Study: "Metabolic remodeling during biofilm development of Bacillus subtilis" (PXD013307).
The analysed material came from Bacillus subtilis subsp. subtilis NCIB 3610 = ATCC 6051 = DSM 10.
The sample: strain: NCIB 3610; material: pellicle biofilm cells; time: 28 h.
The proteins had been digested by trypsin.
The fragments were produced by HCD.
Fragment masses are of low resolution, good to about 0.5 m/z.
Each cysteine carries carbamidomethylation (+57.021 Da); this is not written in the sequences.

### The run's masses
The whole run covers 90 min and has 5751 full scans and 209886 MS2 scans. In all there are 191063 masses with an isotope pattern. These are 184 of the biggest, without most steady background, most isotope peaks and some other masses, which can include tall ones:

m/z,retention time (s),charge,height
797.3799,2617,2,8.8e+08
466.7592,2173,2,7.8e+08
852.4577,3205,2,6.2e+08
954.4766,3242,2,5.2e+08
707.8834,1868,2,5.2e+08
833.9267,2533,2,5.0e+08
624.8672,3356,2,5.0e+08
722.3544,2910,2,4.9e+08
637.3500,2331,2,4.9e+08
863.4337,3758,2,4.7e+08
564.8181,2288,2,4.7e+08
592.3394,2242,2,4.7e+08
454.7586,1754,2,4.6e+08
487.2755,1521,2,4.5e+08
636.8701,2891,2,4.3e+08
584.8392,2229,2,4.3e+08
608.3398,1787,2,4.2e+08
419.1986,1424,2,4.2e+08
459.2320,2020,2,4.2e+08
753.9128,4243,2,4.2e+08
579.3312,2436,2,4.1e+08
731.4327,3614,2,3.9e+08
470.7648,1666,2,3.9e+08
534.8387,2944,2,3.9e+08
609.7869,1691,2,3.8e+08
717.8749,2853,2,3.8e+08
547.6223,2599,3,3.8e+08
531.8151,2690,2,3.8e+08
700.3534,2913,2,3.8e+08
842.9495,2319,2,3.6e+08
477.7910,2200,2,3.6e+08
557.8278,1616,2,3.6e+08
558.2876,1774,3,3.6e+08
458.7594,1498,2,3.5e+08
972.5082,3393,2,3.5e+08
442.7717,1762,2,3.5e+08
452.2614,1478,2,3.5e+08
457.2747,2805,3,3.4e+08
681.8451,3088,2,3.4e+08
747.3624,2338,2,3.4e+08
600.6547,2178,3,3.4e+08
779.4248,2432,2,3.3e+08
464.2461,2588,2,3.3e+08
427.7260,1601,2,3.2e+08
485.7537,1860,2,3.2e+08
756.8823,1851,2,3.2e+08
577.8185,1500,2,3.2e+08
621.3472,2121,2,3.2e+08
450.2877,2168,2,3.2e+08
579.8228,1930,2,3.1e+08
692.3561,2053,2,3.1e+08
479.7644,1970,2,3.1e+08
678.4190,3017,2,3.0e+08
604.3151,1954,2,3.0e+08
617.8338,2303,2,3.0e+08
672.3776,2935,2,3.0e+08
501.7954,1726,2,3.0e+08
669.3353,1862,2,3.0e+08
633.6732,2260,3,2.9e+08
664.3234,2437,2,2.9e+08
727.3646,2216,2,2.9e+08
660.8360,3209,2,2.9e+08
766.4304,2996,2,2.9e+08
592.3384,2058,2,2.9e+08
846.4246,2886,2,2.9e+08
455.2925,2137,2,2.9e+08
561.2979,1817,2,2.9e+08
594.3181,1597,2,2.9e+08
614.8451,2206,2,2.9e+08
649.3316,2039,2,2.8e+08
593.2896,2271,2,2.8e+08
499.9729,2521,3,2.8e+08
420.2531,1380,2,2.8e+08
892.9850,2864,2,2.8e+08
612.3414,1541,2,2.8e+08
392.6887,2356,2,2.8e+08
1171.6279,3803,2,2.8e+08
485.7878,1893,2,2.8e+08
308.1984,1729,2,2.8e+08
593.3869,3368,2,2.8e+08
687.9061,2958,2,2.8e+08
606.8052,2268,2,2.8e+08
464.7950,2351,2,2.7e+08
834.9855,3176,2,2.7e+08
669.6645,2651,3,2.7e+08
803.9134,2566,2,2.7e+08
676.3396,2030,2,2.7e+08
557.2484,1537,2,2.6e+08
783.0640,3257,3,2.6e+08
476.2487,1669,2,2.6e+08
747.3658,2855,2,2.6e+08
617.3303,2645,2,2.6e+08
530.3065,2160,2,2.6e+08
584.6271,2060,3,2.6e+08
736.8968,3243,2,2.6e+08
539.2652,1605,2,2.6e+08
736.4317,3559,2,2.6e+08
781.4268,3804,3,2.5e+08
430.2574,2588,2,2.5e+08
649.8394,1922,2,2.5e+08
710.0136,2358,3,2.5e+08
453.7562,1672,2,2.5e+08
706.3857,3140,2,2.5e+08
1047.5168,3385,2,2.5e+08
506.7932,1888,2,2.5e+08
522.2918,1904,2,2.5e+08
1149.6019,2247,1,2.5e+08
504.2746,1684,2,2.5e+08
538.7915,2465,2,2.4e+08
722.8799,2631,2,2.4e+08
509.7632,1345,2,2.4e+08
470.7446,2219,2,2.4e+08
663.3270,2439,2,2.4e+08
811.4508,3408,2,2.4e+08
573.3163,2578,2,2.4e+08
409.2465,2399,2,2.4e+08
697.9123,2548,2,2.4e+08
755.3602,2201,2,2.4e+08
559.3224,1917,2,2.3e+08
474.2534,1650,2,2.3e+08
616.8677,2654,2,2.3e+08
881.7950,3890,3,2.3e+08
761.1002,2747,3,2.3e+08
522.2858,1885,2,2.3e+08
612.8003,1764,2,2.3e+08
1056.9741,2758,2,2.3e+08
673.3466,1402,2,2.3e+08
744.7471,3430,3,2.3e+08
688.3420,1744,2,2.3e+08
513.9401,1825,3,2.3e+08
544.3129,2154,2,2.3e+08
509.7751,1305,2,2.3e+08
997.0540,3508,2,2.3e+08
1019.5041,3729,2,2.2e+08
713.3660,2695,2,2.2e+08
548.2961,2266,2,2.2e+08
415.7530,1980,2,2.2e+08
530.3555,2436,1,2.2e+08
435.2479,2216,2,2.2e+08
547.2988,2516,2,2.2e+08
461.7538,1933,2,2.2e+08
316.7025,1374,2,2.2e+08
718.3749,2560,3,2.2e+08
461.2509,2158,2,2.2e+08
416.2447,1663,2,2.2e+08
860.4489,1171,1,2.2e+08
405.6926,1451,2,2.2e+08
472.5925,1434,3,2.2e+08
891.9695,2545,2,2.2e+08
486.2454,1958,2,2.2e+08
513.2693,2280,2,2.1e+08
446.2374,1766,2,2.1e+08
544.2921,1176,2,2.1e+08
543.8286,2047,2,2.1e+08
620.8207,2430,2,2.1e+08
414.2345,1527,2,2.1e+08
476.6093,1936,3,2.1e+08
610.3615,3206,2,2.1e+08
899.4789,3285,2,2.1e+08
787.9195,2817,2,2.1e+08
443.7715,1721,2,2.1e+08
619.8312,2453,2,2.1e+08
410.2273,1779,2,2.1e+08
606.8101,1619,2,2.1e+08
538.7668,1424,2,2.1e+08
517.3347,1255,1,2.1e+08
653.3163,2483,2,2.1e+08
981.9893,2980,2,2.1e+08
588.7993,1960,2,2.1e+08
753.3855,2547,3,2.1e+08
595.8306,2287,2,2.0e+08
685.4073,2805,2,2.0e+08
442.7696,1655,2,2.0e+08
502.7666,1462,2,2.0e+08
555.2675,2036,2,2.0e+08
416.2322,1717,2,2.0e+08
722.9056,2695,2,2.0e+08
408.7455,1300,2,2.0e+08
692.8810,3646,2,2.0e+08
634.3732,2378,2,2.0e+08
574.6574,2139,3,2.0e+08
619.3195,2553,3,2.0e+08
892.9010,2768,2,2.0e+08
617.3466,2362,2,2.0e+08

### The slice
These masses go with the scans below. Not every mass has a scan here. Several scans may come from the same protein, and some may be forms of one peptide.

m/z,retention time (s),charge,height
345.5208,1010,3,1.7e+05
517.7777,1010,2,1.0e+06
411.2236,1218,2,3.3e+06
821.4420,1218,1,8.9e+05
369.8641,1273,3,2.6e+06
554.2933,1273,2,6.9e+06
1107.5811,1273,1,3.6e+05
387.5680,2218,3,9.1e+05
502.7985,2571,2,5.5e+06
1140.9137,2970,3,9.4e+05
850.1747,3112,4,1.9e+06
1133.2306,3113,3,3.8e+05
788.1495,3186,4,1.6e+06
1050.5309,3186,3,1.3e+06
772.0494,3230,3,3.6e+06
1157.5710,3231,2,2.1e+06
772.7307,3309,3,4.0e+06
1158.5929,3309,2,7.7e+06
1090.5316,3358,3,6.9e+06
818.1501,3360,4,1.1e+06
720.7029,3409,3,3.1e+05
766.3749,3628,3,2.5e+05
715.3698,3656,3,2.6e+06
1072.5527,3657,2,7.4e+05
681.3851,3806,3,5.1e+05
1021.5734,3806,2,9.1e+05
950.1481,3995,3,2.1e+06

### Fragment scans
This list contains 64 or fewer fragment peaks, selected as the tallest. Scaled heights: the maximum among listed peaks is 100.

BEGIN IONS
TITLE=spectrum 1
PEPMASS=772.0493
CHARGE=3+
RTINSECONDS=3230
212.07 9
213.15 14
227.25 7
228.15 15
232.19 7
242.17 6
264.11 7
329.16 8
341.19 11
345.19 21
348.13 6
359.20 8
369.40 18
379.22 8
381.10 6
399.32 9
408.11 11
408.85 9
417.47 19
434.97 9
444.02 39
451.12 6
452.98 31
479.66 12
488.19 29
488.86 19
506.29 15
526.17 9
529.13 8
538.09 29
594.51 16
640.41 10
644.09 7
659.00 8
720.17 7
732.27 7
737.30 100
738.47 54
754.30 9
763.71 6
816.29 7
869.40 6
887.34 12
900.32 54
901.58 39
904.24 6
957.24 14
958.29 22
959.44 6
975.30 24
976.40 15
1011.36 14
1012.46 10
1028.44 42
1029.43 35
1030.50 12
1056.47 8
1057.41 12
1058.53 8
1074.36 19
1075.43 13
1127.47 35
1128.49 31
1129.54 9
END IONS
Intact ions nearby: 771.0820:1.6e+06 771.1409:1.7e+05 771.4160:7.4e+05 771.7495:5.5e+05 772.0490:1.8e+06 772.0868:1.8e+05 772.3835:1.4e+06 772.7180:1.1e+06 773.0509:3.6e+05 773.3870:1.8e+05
Peak annotations: 212.07 is b(2)-H2O+; 232.19 is y(2)+; 329.16 is b(3)+; 379.22 is y(3)+; 526.17 is y(4)+; 594.51 is b(11)++; 720.17 is y(6)-NH3+; 732.27 is b(6)+; 737.30 is y(6)+; 738.47 is y(6)+ M+1; 816.29 is b(7)-NH3+; 887.34 is b(8)-NH3+; 900.32 is y(7)+; 904.24 is b(8)+; 957.24 is b(9)-H2O+; 958.29 is b(9)-NH3+; 975.30 is b(9)+; 976.40 is b(9)+ M+1; 1011.36 is y(8)-NH3+; 1012.46 is y(8)-NH3+ M+1; 1028.44 is y(8)+; 1057.41 is b(10)-NH3+; 1058.53 is b(10)-NH3+ M+1; 1074.36 is b(10)+; 1075.43 is b(10)+ M+1; 1127.47 is y(9)+; 1128.49 is y(9)+ M+1
Likeliest peptide: QTVCENTAAVIVQYPNFFGR
Match confidence: near certain
Also possible: n/a
From: Probable glycine dehydrogenase (decarboxylating) subunit 1 (gcvPA, P54376)

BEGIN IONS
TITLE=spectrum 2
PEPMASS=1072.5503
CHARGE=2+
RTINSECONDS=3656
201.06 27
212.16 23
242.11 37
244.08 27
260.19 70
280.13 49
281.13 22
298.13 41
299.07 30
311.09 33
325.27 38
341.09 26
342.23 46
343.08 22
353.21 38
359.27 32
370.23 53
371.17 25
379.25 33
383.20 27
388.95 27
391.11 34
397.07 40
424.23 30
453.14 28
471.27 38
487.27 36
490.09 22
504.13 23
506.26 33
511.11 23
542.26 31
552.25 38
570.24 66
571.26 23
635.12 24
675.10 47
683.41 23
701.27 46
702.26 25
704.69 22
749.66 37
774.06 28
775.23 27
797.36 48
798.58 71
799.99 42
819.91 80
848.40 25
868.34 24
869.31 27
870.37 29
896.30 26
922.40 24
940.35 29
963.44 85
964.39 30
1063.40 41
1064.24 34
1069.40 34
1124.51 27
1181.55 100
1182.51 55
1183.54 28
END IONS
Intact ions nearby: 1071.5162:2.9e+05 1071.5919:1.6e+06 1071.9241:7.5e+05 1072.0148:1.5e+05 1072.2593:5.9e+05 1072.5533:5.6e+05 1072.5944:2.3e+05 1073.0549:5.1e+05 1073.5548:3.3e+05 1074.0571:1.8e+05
Peak annotations: 242.11 is y(2)-H2O+; 260.19 is y(2)+; 342.23 is a(4)+ or y(3)-NH3+; 353.21 is b(4)-NH3+; 359.27 is y(3)+; 370.23 is b(4)+; 453.14 is b(5)-H2O+; 471.27 is b(5)+; 506.26 is y(4)+; 552.25 is b(6)-H2O+; 570.24 is b(6)+; 571.26 is b(6)+ M+1; 683.41 is b(7)-H2O+; 701.27 is b(7)+; 702.26 is b(7)+ M+1; 848.40 is b(8)+; 963.44 is b(9)+; 964.39 is b(9)+ M+1; 1063.40 is parent-H2O++; 1124.51 is y(9)+; 1181.55 is y(10)+; 1182.51 is y(10)+ M+1
Likeliest peptide: KAGLTVMFDGPMFNEFVIK
Match confidence: near certain
Also possible: n/a
From: Probable glycine dehydrogenase (decarboxylating) subunit 1 (gcvPA, P54376)

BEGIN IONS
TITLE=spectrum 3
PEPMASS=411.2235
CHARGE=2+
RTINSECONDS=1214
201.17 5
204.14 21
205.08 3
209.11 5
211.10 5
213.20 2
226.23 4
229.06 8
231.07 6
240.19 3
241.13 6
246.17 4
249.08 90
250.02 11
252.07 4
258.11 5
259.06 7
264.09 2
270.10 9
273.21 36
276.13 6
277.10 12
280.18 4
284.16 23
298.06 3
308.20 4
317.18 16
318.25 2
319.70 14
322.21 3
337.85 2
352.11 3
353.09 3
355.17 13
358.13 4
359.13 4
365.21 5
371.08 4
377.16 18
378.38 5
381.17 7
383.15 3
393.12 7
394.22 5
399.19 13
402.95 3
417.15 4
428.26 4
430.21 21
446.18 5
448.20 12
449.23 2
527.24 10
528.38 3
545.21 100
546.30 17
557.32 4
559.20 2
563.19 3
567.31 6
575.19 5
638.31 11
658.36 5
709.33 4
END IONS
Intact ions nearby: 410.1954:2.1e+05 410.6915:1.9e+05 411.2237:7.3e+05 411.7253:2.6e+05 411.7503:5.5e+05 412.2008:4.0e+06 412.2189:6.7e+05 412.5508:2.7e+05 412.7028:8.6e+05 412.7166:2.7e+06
Peak annotations: 249.08 is a(2)+; 258.11 is y(2)-H2O+; 273.21 is y(5)++; 276.13 is y(2)+; 277.10 is b(2)+; 359.13 is y(3)-H2O+; 377.16 is y(3)+; 430.21 is y(4)-H2O+; 448.20 is y(4)+; 449.23 is y(4)+ M+1; 527.24 is y(5)-H2O+; 528.38 is y(5)-H2O+ M+1; 545.21 is y(5)+; 546.30 is b(5)+; 658.36 is y(6)+
Likeliest peptide: YLPATEK
Match confidence: near certain
Also possible: n/a
From: Probable glycine dehydrogenase (decarboxylating) subunit 1 (gcvPA, P54376)

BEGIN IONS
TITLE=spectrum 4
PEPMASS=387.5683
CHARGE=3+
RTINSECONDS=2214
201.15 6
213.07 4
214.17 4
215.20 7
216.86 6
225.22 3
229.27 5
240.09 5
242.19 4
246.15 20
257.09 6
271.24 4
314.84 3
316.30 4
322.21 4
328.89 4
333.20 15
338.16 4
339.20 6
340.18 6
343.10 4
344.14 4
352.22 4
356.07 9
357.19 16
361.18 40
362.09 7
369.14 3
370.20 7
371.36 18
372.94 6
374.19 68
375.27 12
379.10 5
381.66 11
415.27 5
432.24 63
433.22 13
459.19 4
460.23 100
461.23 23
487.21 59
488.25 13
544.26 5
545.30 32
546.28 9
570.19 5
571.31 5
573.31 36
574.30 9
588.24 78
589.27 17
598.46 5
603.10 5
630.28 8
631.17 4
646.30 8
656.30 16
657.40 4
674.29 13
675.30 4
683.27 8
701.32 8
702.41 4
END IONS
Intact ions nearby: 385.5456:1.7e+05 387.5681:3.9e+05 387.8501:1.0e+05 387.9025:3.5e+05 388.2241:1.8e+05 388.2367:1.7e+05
Peak annotations: 246.15 is y(2)+; 333.20 is a(3)+; 344.14 is b(3)-NH3+; 356.07 is y(3)-H2O+; 357.19 is y(3)-NH3+; 361.18 is b(3)+; 362.09 is b(3)+ M+1; 374.19 is y(3)+; 375.27 is y(3)+ M+1; 381.66 is parent-H2O+++; 432.24 is a(4)+; 460.23 is b(4)+; 461.23 is b(4)+ M+1; 487.21 is y(4)+; 488.25 is y(4)+ M+1; 573.31 is b(5)+; 574.30 is b(5)+ M+1; 588.24 is y(5)+; 589.27 is y(5)+ M+1; 656.30 is b(6)-H2O+; 657.40 is b(6)-H2O+ M+1; 674.29 is b(6)+; 675.30 is b(6)+ M+1; 701.32 is y(6)+; 702.41 is y(6)+ M+1
Likeliest peptide: RGFVLTLQAR
Match confidence: near certain
Also possible: n/a
From: Probable glycine dehydrogenase (decarboxylating) subunit 1 (gcvPA, P54376)

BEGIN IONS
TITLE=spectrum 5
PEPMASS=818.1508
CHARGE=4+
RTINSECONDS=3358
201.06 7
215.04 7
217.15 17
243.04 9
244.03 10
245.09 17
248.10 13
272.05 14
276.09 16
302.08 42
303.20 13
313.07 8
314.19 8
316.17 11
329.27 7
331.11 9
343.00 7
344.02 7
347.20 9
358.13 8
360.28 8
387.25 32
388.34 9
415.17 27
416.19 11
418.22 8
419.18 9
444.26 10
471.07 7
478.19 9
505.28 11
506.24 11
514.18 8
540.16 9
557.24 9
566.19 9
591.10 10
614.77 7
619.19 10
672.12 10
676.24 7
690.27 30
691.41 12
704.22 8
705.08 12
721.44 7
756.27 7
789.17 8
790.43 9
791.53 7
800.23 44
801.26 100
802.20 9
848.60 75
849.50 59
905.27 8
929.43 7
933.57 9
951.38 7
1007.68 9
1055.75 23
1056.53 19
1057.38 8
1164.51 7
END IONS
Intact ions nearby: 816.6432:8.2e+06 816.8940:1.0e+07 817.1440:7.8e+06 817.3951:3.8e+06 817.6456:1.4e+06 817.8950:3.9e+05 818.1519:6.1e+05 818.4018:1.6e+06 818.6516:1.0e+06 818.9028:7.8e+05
Peak annotations: 248.10 is y(2)+; 276.09 is b(2)+; 329.27 is y(3)-H2O+; 347.20 is y(3)+; 418.22 is y(4)+; 478.19 is b(4)+; 566.19 is y(16)+++; 591.10 is b(5)+; 690.27 is b(6)+; 691.41 is b(6)+ M+1; 704.22 is y(20)+++; 756.27 is y(14)++; 789.17 is b(7)+; 800.23 is y(15)++; 848.60 is y(16)++; 905.27 is y(17)++; 929.43 is y(8)+; 933.57 is y(18)++; 1055.75 is y(20)++
Likeliest peptide: FQSDIVVGDAQPFGIPSAYGGPHCGFFAVTK
Match confidence: near certain
Also possible: n/a
From: Probable glycine dehydrogenase (decarboxylating) subunit 1 (gcvPA, P54376)

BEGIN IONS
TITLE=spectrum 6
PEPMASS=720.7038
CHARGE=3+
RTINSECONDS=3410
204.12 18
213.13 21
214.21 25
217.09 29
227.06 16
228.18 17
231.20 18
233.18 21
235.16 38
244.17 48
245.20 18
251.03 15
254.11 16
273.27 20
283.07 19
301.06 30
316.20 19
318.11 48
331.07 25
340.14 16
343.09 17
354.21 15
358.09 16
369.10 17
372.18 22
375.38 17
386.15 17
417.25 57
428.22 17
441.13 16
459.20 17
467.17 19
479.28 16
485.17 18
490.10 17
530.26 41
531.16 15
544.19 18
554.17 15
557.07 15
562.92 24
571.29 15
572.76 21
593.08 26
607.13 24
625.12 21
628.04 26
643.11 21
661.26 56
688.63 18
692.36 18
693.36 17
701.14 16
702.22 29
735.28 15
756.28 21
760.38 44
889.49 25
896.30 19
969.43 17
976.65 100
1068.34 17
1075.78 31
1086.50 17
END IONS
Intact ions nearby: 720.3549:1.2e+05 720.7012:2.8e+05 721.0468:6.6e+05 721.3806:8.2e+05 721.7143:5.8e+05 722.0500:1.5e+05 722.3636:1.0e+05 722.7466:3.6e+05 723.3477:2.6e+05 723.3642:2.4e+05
Peak annotations: 318.11 is y(5)++; 375.38 is y(6)++; 562.92 is y(9)++; 896.30 is y(7)+ or y(15)++
Likeliest peptide: KAGLTVM[Oxidation]FDGPMFNEFVIK
Match confidence: likely
Also possible: KAGLTVMFDGPM[Oxidation]FNEFVIK (long shot)
From: Probable glycine dehydrogenase (decarboxylating) subunit 1 (gcvPA, P54376)

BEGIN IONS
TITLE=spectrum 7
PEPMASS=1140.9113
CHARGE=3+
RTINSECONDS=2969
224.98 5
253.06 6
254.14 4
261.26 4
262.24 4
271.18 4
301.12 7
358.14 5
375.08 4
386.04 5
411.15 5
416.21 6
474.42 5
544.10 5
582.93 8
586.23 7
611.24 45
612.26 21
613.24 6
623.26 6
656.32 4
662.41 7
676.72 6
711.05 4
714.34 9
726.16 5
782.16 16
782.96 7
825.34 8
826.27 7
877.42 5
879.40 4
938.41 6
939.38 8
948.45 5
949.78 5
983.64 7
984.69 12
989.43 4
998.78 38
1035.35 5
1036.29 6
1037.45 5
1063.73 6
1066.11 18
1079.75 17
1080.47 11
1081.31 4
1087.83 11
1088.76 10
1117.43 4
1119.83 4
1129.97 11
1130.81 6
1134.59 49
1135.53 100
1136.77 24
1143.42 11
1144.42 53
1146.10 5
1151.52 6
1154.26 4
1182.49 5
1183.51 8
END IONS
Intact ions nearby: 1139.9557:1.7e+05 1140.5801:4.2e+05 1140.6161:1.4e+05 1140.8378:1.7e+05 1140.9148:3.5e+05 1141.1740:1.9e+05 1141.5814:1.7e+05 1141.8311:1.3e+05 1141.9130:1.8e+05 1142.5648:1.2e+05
Peak annotations: 253.06 is b(2)-H2O+; 271.18 is b(2)+; 375.08 is y(3)+; 386.04 is b(3)+; 586.23 is b(5)+; 611.24 is y(5)+; 612.26 is y(5)+ M+1; 714.34 is b(6)+; 726.16 is y(6)+; 782.16 is y(13)++ or b(15)-NH3++; 825.34 is y(7)+; 877.42 is b(7)+; 938.41 is y(8)+; 948.45 is b(8)+; 998.78 is y(17)++; 1035.35 is b(9)+; 1079.75 is b(19)++; 1134.59 is y(10)+; 1143.42 is b(20)++; 1182.49 is b(10)+
Likeliest peptide: NRDTVQYASFLGAGVYDHYQPVIVDHVISR as its M+1 isotope
Match confidence: very likely
Also possible: n/a
From: Probable glycine dehydrogenase (decarboxylating) subunit 1 (gcvPA, P54376)

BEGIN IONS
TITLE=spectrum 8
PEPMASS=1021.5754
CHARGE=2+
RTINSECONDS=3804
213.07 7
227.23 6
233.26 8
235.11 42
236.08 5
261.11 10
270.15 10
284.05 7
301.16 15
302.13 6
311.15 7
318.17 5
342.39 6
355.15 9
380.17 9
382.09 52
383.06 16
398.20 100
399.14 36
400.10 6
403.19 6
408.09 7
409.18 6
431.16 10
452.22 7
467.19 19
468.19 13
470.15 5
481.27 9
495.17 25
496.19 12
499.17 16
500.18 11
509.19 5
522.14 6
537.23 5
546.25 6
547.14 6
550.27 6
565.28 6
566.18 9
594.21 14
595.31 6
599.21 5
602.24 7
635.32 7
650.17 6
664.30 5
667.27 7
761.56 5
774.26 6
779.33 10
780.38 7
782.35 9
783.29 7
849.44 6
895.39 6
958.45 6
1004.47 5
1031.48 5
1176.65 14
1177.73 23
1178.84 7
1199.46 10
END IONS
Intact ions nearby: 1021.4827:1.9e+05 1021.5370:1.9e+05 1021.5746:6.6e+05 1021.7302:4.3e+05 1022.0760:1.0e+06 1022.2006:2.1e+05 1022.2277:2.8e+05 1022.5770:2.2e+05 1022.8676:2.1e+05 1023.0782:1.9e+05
Peak annotations: 235.11 is b(2)+; 284.05 is y(3)-NH3+; 301.16 is y(3)+; 380.17 is y(4)-H2O+; 382.09 is b(3)+; 383.06 is b(3)+ M+1; 398.20 is y(4)+; 399.14 is y(4)+ M+1; 467.19 is a(4)+; 481.27 is y(5)-H2O+; 495.17 is b(4)+; 499.17 is y(5)+; 566.18 is a(5)+; 594.21 is b(5)+; 664.30 is b(6)-NH3+; 782.35 is y(8)+; 849.44 is b(8)-NH3+; 1176.65 is y(12)+
Likeliest peptide: SM[Oxidation]FIVSANPLALGLLTPPGK
Match confidence: near certain
Also possible: n/a
From: Probable glycine dehydrogenase (decarboxylating) subunit 1 (gcvPA, P54376)

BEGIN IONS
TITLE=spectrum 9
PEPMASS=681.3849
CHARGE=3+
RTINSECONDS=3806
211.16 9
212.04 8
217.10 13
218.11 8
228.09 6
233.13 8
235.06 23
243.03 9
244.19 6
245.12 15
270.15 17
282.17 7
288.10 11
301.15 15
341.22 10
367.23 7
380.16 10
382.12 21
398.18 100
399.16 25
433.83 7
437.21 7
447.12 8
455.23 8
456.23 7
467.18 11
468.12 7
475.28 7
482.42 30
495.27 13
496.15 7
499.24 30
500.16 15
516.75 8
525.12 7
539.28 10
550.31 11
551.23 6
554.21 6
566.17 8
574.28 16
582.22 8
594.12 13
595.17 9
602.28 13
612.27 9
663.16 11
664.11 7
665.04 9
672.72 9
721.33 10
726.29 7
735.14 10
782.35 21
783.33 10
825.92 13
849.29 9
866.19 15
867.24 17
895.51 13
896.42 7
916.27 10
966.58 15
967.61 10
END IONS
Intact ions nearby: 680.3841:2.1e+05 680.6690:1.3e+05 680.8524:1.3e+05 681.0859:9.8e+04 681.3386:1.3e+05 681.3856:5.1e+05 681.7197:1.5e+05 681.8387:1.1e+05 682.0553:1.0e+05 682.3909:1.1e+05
Same neutral mass as scan 8, at another charge and at about the same time. Shared peaks include scan 8's b(2)+, b(3)+, b(4)+, y(3)+, y(4)+, y(5)+ and y(8)+.
Peak annotations: 235.06 is b(2)+; 301.15 is y(3)+; 380.16 is y(4)-H2O+; 382.12 is b(3)+; 398.18 is y(4)+; 399.16 is y(4)+ M+1; 467.18 is a(4)+; 482.42 is b(9)++; 495.27 is b(4)+; 499.24 is y(5)+; 574.28 is b(11)++; 612.27 is y(6)+; 782.35 is y(8)+; 783.33 is y(8)+ M+1; 849.29 is b(8)-NH3+; 895.51 is y(9)+; 896.42 is y(9)+ M+1; 966.58 is y(10)+; 967.61 is y(10)+ M+1
Likeliest peptide: SM[Oxidation]FIVSANPLALGLLTPPGK
Match confidence: near certain
Also possible: n/a
From: Probable glycine dehydrogenase (decarboxylating) subunit 1 (gcvPA, P54376)

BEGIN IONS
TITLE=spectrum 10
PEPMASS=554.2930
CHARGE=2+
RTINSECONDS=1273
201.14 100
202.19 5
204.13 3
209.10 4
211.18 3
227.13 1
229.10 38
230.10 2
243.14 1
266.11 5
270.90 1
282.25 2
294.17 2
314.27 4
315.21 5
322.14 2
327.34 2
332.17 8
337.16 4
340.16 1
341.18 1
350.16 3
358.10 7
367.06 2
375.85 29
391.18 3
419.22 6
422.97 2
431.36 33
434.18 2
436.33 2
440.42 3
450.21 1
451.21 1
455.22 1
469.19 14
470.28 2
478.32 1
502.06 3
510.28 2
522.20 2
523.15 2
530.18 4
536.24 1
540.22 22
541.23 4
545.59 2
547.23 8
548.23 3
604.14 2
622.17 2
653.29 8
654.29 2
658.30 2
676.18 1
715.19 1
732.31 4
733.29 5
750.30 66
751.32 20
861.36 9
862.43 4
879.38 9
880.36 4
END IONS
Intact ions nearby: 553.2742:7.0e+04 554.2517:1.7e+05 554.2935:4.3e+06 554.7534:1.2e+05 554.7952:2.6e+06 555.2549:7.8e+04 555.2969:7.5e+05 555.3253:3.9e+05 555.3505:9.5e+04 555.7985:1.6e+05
Peak annotations: 201.14 is a(2)+; 204.13 is y(2)+; 211.18 is b(2)-H2O+; 229.10 is b(2)+; 332.17 is y(3)+; 358.10 is b(3)+; 375.85 is y(7)++; 431.36 is y(8)-H2O++; 469.19 is y(4)+; 470.28 is y(4)+ M+1; 540.22 is y(5)+; 541.23 is y(5)+ M+1; 653.29 is y(6)+; 654.29 is y(6)+ M+1; 732.31 is y(7)-H2O+; 733.29 is y(7)-NH3+; 750.30 is y(7)+; 751.32 is y(7)+ M+1; 861.36 is y(8)-H2O+; 879.38 is y(8)+; 880.36 is y(8)+ M+1
Likeliest peptide: DIEPIAHQGK
Match confidence: near certain
Also possible: n/a
From: Probable glycine dehydrogenase (decarboxylating) subunit 1 (gcvPA, P54376)

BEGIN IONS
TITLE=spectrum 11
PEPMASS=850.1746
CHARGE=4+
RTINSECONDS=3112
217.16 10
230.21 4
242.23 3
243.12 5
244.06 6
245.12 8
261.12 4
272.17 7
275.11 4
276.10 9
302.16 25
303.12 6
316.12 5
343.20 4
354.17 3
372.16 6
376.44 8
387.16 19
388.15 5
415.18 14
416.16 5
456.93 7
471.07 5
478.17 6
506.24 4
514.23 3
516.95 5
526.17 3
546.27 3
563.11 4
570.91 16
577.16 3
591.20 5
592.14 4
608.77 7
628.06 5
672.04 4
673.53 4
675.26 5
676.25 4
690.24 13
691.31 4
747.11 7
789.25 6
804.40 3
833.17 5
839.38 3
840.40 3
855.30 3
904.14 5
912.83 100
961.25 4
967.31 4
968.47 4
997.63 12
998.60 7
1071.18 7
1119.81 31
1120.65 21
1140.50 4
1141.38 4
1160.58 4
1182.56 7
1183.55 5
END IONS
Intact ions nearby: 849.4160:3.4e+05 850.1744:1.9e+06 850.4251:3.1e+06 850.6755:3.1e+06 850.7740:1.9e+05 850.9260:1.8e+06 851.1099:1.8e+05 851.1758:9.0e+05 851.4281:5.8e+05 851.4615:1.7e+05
Compared with scan 5, this peptide measures about 128.10 Da heavier. Recurring here: scan 5's b(2)+, b(4)+, b(5)+, b(6)+ and b(7)+. Shifted by that mass, divided by the ion's charge: that scan's y(4)+ to 546.27 (y(5)+ here), y(16)++ to 912.83 (y(17)++ here), y(18)++ to 997.63 (y(19)++ here), y(20)++ to 1119.81 (y(21)++ here).
Peak annotations: 275.11 is y(2)+; 276.10 is b(2)+; 478.17 is b(4)+; 546.27 is y(5)+; 591.20 is b(5)+; 690.24 is b(6)+; 691.31 is b(6)+ M+1; 789.25 is b(7)+; 912.83 is y(17)++; 997.63 is y(19)++; 1071.18 is y(20)++; 1119.81 is y(21)++; 1160.58 is b(11)+
Likeliest peptide: FQSDIVVGDAQPFGIPSAYGGPHCGFFAVTKK
Match confidence: near certain
Also possible: n/a
From: Probable glycine dehydrogenase (decarboxylating) subunit 1 (gcvPA, P54376)

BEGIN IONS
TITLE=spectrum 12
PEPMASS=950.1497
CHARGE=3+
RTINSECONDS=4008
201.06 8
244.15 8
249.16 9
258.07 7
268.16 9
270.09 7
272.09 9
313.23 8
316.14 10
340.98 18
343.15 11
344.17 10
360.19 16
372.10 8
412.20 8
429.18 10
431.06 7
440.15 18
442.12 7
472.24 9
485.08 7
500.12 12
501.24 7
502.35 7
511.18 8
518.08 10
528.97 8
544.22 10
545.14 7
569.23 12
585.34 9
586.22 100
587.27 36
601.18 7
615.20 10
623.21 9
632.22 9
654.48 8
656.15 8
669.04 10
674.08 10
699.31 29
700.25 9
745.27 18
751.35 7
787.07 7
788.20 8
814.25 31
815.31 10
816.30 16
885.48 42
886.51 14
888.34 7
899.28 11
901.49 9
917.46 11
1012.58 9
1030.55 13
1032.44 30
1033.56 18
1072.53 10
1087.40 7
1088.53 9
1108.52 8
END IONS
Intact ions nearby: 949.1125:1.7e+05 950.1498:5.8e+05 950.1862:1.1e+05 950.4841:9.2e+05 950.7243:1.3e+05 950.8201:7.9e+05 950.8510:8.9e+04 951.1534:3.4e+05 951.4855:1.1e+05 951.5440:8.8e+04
Peak annotations: 244.15 is b(2)+; 343.15 is y(3)-NH3+; 360.19 is y(3)+; 372.10 is b(3)+; 544.22 is b(10)++; 569.23 is y(5)-NH3+; 586.22 is y(5)+; 587.27 is y(5)+ M+1; 615.20 is b(5)-NH3+; 632.22 is b(5)+; 699.31 is y(6)+; 700.25 is y(6)+ M+1; 745.27 is b(6)+; 814.25 is y(7)+; 815.31 is y(7)+ M+1; 816.30 is b(7)+; 885.48 is y(8)+; 886.51 is y(8)+ M+1; 917.46 is b(8)+; 1030.55 is b(9)+; 1032.44 is y(9)+; 1033.56 is y(9)+ M+1; 1087.40 is b(10)+
Likeliest peptide: DKQEMLATIGVSSIDDLFADIPENVK
Match confidence: near certain
Also possible: n/a
From: Probable glycine dehydrogenase (decarboxylating) subunit 1 (gcvPA, P54376)

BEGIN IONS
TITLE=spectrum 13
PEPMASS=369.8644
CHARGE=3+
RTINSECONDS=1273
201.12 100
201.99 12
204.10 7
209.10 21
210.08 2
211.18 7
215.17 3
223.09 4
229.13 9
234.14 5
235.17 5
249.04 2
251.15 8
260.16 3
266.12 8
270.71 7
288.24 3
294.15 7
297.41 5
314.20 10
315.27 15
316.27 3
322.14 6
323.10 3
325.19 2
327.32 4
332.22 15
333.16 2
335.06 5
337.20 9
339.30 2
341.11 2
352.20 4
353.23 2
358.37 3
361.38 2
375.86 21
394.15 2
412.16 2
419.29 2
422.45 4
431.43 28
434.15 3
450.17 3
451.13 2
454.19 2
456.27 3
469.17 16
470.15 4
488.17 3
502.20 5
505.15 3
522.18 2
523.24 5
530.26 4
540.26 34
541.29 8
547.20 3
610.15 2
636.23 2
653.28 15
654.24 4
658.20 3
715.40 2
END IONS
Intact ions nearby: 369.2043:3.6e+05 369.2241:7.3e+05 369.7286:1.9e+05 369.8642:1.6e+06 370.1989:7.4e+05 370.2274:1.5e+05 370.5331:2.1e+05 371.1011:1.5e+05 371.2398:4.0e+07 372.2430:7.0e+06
The same neutral mass as scan 10, in a different charge state and at about the same time. Recurring here: that scan's b(2)+, y(2)+, y(3)+, y(4)+, y(5)+, y(6)+ and y(7)++.
Peak annotations: 201.12 is a(2)+; 204.10 is y(2)+; 229.13 is b(2)+; 314.20 is y(3)-H2O+; 332.22 is y(3)+; 375.86 is y(7)++; 431.43 is y(8)-H2O++; 469.17 is y(4)+; 470.15 is y(4)+ M+1; 540.26 is y(5)+; 541.29 is y(5)+ M+1; 653.28 is y(6)+; 654.24 is y(6)+ M+1
Likeliest peptide: DIEPIAHQGK
Match confidence: near certain
Also possible: n/a
From: Probable glycine dehydrogenase (decarboxylating) subunit 1 (gcvPA, P54376)

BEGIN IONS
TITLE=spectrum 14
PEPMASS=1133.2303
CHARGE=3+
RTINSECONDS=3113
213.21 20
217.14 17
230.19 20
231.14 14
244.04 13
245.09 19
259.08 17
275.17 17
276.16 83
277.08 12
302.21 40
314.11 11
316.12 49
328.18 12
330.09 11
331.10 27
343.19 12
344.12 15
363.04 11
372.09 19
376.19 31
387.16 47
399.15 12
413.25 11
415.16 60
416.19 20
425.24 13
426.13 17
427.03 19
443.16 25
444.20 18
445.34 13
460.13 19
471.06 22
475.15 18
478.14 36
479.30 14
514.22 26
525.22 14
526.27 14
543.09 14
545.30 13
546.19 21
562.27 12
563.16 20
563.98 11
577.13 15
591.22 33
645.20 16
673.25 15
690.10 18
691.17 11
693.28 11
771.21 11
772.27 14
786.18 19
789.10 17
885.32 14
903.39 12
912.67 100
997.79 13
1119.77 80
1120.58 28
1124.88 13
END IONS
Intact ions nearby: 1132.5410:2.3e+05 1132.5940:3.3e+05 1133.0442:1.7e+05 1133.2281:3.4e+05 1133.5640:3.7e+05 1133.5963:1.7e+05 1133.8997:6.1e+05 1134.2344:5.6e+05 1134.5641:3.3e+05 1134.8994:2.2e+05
Same neutral mass as scan 11, at another charge and at about the same time. The peaks in common include that scan's b(2)+, b(4)+, b(5)+, y(2)+, y(5)+, y(17)++, y(19)++ and y(21)++.
Peak annotations: 259.08 is b(2)-NH3+; 275.17 is y(2)+; 276.16 is b(2)+; 363.04 is b(3)+; 376.19 is y(3)+; 460.13 is b(4)-H2O+; 475.15 is y(4)+; 478.14 is b(4)+; 479.30 is b(4)+ M+1; 546.19 is y(5)+; 591.22 is b(5)+; 673.25 is b(6)-NH3+; 693.28 is y(6)+; 912.67 is y(17)++; 997.79 is y(19)++; 1119.77 is y(21)++
Likeliest peptide: FQSDIVVGDAQPFGIPSAYGGPHCGFFAVTKK
Match confidence: very likely
Also possible: n/a
From: Probable glycine dehydrogenase (decarboxylating) subunit 1 (gcvPA, P54376)

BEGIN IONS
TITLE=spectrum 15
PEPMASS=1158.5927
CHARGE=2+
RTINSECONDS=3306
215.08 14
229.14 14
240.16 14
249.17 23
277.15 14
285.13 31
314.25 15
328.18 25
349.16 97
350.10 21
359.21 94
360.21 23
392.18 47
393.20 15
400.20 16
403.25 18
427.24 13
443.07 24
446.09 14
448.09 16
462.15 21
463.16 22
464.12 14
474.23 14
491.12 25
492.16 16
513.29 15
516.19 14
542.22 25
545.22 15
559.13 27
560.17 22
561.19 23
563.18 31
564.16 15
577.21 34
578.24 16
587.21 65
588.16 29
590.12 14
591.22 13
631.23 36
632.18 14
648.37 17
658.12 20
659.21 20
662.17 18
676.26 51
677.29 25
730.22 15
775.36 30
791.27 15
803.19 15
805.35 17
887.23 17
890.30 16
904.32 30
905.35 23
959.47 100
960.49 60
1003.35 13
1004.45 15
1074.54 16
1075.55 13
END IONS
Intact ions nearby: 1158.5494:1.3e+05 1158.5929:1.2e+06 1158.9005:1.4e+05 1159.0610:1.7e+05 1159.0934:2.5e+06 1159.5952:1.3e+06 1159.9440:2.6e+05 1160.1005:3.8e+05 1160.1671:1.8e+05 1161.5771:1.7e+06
Peak annotations: 349.16 is b(3)+; 350.10 is b(3)+ M+1; 359.21 is y(3)+; 360.21 is y(3)+ M+1; 462.15 is b(4)+; 474.23 is y(4)+; 559.13 is b(5)-H2O+; 577.21 is b(5)+; 578.24 is b(5)+ M+1; 587.21 is y(5)+; 588.16 is y(5)+ M+1; 648.37 is a(6)+ or y(13)-H2O++; 659.21 is b(6)-NH3+; 676.26 is b(6)+; 677.29 is b(6)+ M+1; 775.36 is b(7)+; 904.32 is b(8)+; 959.47 is y(9)+; 960.49 is y(9)+ M+1; 1003.35 is b(9)+; 1074.54 is y(10)+; 1075.55 is y(10)+ M+1
Likeliest peptide: GQYIDVVEVPAADGVTDLDALR
Match confidence: near certain
Also possible: n/a
From: Probable glycine dehydrogenase (decarboxylating) subunit 1 (gcvPA, P54376)

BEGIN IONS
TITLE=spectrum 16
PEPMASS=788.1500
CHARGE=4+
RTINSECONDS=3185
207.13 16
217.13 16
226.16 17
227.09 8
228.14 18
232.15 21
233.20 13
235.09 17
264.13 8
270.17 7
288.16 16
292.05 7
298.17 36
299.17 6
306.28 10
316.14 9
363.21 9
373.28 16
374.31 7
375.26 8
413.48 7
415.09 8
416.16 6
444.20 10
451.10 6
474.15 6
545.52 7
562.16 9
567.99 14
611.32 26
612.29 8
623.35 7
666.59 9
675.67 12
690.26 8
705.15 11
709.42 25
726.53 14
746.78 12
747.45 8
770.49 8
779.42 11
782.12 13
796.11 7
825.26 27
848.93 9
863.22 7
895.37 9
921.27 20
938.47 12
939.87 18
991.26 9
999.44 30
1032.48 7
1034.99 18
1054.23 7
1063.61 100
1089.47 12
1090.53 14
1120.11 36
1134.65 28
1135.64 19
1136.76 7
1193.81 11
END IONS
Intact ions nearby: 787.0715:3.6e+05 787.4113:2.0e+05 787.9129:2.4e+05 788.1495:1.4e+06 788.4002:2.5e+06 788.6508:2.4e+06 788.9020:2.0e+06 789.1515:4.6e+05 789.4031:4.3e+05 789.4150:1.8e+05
Peak annotations: 217.13 is b(2)+; 288.16 is a(3)+; 298.17 is b(3)-H2O+; 306.28 is y(5)++; 316.14 is b(3)+; 375.26 is y(3)+; 413.48 is y(7)++; 444.20 is b(4)+; 474.15 is y(4)+; 567.99 is y(10)++; 611.32 is y(5)+; 612.29 is y(5)+ M+1; 666.59 is y(17)+++; 690.26 is y(18)+++; 709.42 is y(6)-NH3+ or y(19)+++; 726.53 is y(6)+; 747.45 is b(7)-H2O+; 782.12 is y(13)++; 796.11 is y(21)+++; 825.26 is y(7)+; 863.22 is b(16)++; 895.37 is b(8)-NH3+; 921.27 is y(15)++; 938.47 is y(8)+; 999.44 is y(17)++ or b(18)-H2O++; 1034.99 is y(18)++; 1054.23 is y(19)-H2O++; 1134.65 is y(10)+; 1135.64 is y(10)+ M+1
Likeliest peptide: DTVQYASFLGAGVYDHYQPVIVDHVISR
Match confidence: near certain
Also possible: n/a
From: Probable glycine dehydrogenase (decarboxylating) subunit 1 (gcvPA, P54376)

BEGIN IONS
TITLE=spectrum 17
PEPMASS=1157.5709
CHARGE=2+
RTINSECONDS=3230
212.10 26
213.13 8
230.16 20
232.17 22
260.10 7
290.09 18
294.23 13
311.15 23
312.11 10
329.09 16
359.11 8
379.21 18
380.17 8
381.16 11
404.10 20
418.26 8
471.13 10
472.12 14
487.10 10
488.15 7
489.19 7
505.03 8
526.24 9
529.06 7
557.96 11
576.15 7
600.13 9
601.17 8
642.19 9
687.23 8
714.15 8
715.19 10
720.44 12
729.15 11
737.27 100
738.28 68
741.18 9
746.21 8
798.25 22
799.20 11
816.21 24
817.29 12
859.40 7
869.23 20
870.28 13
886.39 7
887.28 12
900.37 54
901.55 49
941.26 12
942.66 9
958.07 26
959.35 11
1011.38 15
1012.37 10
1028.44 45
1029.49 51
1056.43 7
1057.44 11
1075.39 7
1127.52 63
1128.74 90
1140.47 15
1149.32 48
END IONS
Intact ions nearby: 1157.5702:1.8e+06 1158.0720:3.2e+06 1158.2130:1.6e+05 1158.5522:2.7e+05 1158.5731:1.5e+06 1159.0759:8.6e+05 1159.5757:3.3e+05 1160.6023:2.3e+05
The same neutral mass as scan 1, at another charge and at about the same time. Recurring here: scan 1's b(3)+, y(2)+, y(3)+, y(4)+, y(6)+, y(7)+, y(8)+ and y(9)+.
Peak annotations: 212.10 is b(2)-H2O+; 230.16 is b(2)+; 232.17 is y(2)+; 311.15 is b(3)-H2O+; 329.09 is b(3)+; 379.21 is y(3)+; 471.13 is b(4)-H2O+; 472.12 is b(4)-NH3+; 489.19 is b(4)+; 526.24 is y(4)+; 600.13 is b(5)-H2O+; 714.15 is b(6)-H2O+; 715.19 is b(6)-NH3+; 737.27 is y(6)+; 816.21 is b(7)-NH3+; 817.29 is b(7)-NH3+ M+1; 886.39 is b(8)-H2O+; 887.28 is b(8)-NH3+; 900.37 is y(7)+; 1011.38 is y(8)-NH3+; 1012.37 is y(8)-NH3+ M+1; 1028.44 is y(8)+; 1056.43 is b(10)-H2O+; 1057.44 is b(10)-NH3+; 1127.52 is y(9)+; 1149.32 is parent-NH3++
Likeliest peptide: QTVCENTAAVIVQYPNFFGR
Match confidence: near certain
Also possible: n/a
From: Probable glycine dehydrogenase (decarboxylating) subunit 1 (gcvPA, P54376)

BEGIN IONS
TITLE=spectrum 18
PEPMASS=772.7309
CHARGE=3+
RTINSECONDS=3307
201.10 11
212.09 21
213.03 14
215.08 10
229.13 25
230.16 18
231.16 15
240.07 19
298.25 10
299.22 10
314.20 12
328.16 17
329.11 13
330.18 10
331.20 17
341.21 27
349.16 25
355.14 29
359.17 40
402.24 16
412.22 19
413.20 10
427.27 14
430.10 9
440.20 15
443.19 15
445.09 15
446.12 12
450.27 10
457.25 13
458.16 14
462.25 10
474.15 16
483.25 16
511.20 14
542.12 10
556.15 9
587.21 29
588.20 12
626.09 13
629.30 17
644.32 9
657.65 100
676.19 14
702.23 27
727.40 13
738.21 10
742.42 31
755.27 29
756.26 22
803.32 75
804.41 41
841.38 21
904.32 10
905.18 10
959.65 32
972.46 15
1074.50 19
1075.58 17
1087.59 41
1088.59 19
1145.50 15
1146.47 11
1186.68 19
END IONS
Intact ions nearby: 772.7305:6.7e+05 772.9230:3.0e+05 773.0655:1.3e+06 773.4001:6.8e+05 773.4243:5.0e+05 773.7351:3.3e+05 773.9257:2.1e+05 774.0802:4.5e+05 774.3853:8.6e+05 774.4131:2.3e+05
Same neutral mass as scan 15, at another charge and at about the same time. The peaks in common include that scan's b(4)+, b(6)+, b(8)+, y(3)+, y(4)+, y(5)+, y(9)+ and y(10)+.
Peak annotations: 341.21 is y(3)-H2O+; 349.16 is b(3)+; 359.17 is y(3)+; 402.24 is y(7)++; 445.09 is b(4)-NH3+; 462.25 is b(4)+; 474.15 is y(4)+; 587.21 is y(5)+; 588.20 is y(5)+ M+1; 657.65 is y(13)++; 676.19 is b(6)+; 702.23 is y(6)+; 803.32 is y(7)+; 804.41 is y(7)+ M+1; 904.32 is b(8)+; 959.65 is y(9)+; 1074.50 is y(10)+; 1145.50 is y(11)+; 1146.47 is y(11)+ M+1
Likeliest peptide: GQYIDVVEVPAADGVTDLDALR
Match confidence: near certain
Also possible: n/a
From: Probable glycine dehydrogenase (decarboxylating) subunit 1 (gcvPA, P54376)

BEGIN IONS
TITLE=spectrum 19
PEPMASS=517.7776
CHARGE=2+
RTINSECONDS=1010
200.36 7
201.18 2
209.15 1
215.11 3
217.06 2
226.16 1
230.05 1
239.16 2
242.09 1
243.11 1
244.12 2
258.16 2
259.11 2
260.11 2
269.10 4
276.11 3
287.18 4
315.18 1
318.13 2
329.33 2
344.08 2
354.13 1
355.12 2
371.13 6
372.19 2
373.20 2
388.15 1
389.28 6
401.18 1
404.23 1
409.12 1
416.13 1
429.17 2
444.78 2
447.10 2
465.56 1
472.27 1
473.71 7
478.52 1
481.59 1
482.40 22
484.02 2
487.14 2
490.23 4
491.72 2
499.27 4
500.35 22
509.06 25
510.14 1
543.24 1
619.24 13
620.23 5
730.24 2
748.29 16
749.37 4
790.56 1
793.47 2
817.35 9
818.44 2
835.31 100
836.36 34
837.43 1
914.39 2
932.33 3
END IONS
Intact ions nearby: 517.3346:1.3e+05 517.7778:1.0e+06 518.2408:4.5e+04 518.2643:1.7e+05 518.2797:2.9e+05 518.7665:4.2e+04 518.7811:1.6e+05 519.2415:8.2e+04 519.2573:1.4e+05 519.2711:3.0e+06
Peak annotations: 258.16 is y(2)-H2O+; 269.10 is b(3)-H2O+; 276.11 is y(2)+; 287.18 is b(3)+; 389.28 is y(3)+; 482.40 is y(8)++; 499.27 is b(5)-H2O+; 500.35 is y(4)-H2O+ or b(5)-NH3+; 509.06 is parent-H2O++; 619.24 is y(5)+; 620.23 is y(5)+ M+1; 748.29 is y(6)+; 749.37 is y(6)+ M+1; 817.35 is y(7)-H2O+; 835.31 is y(7)+; 836.36 is y(7)+ M+1
Likeliest peptide: AKSETELTR
Match confidence: near certain
Also possible: n/a
From: Probable glycine dehydrogenase (decarboxylating) subunit 1 (gcvPA, P54376)

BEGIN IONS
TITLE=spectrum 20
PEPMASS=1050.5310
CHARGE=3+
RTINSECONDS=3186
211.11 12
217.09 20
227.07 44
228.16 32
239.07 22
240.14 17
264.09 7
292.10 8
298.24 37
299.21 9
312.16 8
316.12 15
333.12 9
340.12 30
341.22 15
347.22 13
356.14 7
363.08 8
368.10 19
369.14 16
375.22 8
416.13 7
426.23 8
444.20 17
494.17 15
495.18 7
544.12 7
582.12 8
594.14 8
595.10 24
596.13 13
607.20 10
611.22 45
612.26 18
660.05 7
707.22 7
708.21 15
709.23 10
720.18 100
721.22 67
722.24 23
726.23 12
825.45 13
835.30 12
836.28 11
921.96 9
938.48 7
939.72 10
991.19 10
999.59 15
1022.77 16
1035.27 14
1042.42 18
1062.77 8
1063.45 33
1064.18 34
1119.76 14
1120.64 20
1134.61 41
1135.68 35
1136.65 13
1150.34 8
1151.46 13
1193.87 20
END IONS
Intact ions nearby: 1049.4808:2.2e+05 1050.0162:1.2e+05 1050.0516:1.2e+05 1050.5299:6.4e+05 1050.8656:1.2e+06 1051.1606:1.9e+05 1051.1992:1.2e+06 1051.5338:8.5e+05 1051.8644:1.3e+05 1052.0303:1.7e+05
The same neutral mass as scan 16, at another charge and at about the same time. The peaks in common include scan 16's b(3)+, b(4)+, y(3)+, y(5)+, y(6)+, y(7)+, y(8)+ and y(10)+.
Peak annotations: 217.09 is b(2)+; 298.24 is b(3)-H2O+; 316.12 is b(3)+; 375.22 is y(3)+; 416.13 is a(4)+; 426.23 is b(4)-H2O+; 444.20 is b(4)+; 607.20 is b(5)+; 611.22 is y(5)+; 612.26 is y(5)+ M+1; 726.23 is y(6)+; 825.45 is y(7)+; 938.48 is y(8)+; 1063.45 is y(19)++; 1119.76 is y(20)++; 1134.61 is y(10)+; 1135.68 is y(10)+ M+1
Likeliest peptide: DTVQYASFLGAGVYDHYQPVIVDHVISR
Match confidence: very likely
Also possible: n/a
From: Probable glycine dehydrogenase (decarboxylating) subunit 1 (gcvPA, P54376)

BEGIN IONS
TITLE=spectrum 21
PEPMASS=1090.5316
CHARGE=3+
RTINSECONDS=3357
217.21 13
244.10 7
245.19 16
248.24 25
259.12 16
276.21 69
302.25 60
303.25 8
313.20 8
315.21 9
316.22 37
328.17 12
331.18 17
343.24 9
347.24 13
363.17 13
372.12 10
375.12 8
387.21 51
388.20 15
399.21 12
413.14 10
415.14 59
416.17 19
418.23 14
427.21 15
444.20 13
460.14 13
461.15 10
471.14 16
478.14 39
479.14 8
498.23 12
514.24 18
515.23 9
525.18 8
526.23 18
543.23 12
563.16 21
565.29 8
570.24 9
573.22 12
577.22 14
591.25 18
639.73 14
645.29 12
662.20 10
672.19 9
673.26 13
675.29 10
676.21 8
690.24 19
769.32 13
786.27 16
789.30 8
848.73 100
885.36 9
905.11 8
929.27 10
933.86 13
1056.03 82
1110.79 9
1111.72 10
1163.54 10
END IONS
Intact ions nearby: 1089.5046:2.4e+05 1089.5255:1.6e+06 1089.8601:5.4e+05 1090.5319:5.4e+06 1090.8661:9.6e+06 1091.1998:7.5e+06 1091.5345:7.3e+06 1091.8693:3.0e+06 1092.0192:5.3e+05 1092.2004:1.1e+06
The same neutral mass as scan 5, at another charge and at about the same time. Recurring here: that scan's b(6)+, b(7)+, y(3)+, y(4)+, y(8)+, y(16)++, y(17)++ and y(18)++.
Peak annotations: 248.24 is y(2)+ or a(2)+; 259.12 is b(2)-NH3+; 276.21 is b(2)+; 347.24 is y(3)+; 363.17 is b(3)+; 418.23 is y(4)+; 460.14 is b(4)-H2O+; 478.14 is b(4)+; 479.14 is b(4)+ M+1; 565.29 is y(5)+; 573.22 is b(5)-H2O+; 591.25 is b(5)+; 673.26 is b(6)-NH3+; 690.24 is b(6)+; 769.32 is y(7)+; 789.30 is b(7)+; 848.73 is y(16)++; 905.11 is y(17)++; 929.27 is y(8)+; 933.86 is y(18)++; 1163.54 is y(10)+
Likeliest peptide: FQSDIVVGDAQPFGIPSAYGGPHCGFFAVTK
Match confidence: near certain
Also possible: n/a
From: Probable glycine dehydrogenase (decarboxylating) subunit 1 (gcvPA, P54376)

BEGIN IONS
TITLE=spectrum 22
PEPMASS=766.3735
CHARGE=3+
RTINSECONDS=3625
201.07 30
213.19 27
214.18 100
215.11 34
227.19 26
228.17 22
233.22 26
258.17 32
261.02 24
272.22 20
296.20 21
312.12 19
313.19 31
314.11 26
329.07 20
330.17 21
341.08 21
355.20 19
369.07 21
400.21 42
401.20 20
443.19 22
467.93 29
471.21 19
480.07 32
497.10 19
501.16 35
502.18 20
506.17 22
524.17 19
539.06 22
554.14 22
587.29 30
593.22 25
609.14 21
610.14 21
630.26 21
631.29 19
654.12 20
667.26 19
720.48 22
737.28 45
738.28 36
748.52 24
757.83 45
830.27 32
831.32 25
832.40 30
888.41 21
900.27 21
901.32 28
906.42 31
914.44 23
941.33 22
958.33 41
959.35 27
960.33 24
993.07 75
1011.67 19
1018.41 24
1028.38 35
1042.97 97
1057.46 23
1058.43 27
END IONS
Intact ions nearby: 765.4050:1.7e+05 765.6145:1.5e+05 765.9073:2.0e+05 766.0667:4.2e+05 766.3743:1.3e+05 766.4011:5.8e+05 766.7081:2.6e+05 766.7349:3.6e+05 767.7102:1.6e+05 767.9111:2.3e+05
Compared with scan 1, the neutral mass is about 17.03 Da lighter. Shared peaks include that scan's y(6)+, y(7)+ and y(8)+. Moved by the same mass: scan 1's b(3)+ to 312.12, b(9)+ to 958.33, b(10)+ to 1057.46.
Peak annotations: 213.19 is b(2)+; 214.18 is y(2)-H2O+; 312.12 is b(3)+; 737.28 is y(6)+; 900.27 is y(7)+; 941.33 is b(9)-NH3+; 958.33 is b(9)+; 959.35 is b(9)+ M+1; 1028.38 is y(8)+; 1042.97 is y(18)++; 1057.46 is b(10)+
Likeliest peptide: [Gln->pyro-Glu]-QTVCENTAAVIVQYPNFFGR
Match confidence: very likely
Also possible: n/a
From: Probable glycine dehydrogenase (decarboxylating) subunit 1 (gcvPA, P54376)

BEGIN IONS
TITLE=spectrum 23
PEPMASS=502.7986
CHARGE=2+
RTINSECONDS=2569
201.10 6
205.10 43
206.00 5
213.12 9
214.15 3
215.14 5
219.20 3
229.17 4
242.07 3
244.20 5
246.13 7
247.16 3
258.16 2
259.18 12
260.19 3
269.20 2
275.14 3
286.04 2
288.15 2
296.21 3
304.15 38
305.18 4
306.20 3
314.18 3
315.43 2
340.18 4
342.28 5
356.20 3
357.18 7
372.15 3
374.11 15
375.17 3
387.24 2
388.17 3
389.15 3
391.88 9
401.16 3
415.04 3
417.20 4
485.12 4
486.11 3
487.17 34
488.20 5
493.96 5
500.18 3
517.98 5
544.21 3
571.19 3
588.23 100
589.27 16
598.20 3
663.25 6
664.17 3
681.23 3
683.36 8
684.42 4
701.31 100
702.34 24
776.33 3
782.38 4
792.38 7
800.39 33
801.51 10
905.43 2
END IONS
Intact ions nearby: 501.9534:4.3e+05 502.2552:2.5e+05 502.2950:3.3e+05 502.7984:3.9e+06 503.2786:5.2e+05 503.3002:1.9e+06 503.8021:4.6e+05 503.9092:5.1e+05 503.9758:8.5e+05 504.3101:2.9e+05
Relative to scan 4, the neutral mass is about 156.10 Da lighter. Shared peaks include that scan's y(2)+, y(3)+, y(4)+, y(5)+ and y(6)+. Moved by the same mass: scan 4's b(3)+ to 205.10 (b(2)+ here), b(4)+ to 304.15 (b(3)+ here), b(5)+ to 417.20 (b(4)+ here).
Peak annotations: 205.10 is b(2)+; 246.13 is y(2)+; 286.04 is b(3)-H2O+; 304.15 is b(3)+; 374.11 is y(3)+; 375.17 is y(3)+ M+1; 389.15 is a(4)+; 391.88 is y(7)-H2O++; 417.20 is b(4)+; 487.17 is y(4)+; 488.20 is y(4)+ M+1; 500.18 is b(5)-H2O+; 571.19 is y(5)-NH3+; 588.23 is y(5)+; 589.27 is y(5)+ M+1; 683.36 is y(6)-H2O+; 684.42 is y(6)-H2O+ M+1; 701.31 is y(6)+; 702.34 is y(6)+ M+1; 782.38 is y(7)-H2O+; 800.39 is y(7)+; 801.51 is y(7)+ M+1
Likeliest peptide: GFVLTLQAR
Match confidence: near certain
Also possible: n/a
From: Probable glycine dehydrogenase (decarboxylating) subunit 1 (gcvPA, P54376)

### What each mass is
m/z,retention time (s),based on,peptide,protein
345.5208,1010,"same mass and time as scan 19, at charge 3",AKSETELTR,gcvPA
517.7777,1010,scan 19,AKSETELTR,gcvPA
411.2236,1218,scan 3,YLPATEK,gcvPA
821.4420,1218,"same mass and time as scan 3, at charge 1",YLPATEK,gcvPA
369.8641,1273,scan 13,DIEPIAHQGK,gcvPA
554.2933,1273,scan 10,DIEPIAHQGK,gcvPA
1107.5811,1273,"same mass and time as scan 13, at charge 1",DIEPIAHQGK,gcvPA
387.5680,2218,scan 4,RGFVLTLQAR,gcvPA
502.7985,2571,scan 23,GFVLTLQAR,gcvPA
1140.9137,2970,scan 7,NRDTVQYASFLGAGVYDHYQPVIVDHVISR as its M+1 isotope,gcvPA
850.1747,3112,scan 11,FQSDIVVGDAQPFGIPSAYGGPHCGFFAVTKK,gcvPA
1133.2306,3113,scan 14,FQSDIVVGDAQPFGIPSAYGGPHCGFFAVTKK,gcvPA
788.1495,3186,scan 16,DTVQYASFLGAGVYDHYQPVIVDHVISR,gcvPA
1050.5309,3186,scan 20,DTVQYASFLGAGVYDHYQPVIVDHVISR,gcvPA
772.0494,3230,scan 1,QTVCENTAAVIVQYPNFFGR,gcvPA
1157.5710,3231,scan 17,QTVCENTAAVIVQYPNFFGR,gcvPA
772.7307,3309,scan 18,GQYIDVVEVPAADGVTDLDALR,gcvPA
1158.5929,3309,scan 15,GQYIDVVEVPAADGVTDLDALR,gcvPA
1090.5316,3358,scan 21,FQSDIVVGDAQPFGIPSAYGGPHCGFFAVTK,gcvPA
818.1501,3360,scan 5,FQSDIVVGDAQPFGIPSAYGGPHCGFFAVTK,gcvPA
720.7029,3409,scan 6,KAGLTVM[Oxidation]FDGPMFNEFVIK (site uncertain),gcvPA
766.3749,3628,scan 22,[Gln->pyro-Glu]-QTVCENTAAVIVQYPNFFGR,gcvPA
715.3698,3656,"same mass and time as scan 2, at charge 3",KAGLTVMFDGPMFNEFVIK,gcvPA
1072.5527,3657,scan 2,KAGLTVMFDGPMFNEFVIK,gcvPA
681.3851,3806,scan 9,SM[Oxidation]FIVSANPLALGLLTPPGK,gcvPA
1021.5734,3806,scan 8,SM[Oxidation]FIVSANPLALGLLTPPGK,gcvPA
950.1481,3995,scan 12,DKQEMLATIGVSSIDDLFADIPENVK,gcvPA

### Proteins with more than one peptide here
- Scans 1, 2, 3, 4, 5, 6, 7, 8, 9, 10, 11, 12, 13, 14, 15, 16, 17, 18, 19, 20, 21, 22 and 23: 14 peptides of Probable glycine dehydrogenase (decarboxylating) subunit 1 (gcvPA, P54376). These scans cover residues 5-37, 47-55, 64-93, 178-219, 225-286, 306-315 and 371-389 of its 448 residues.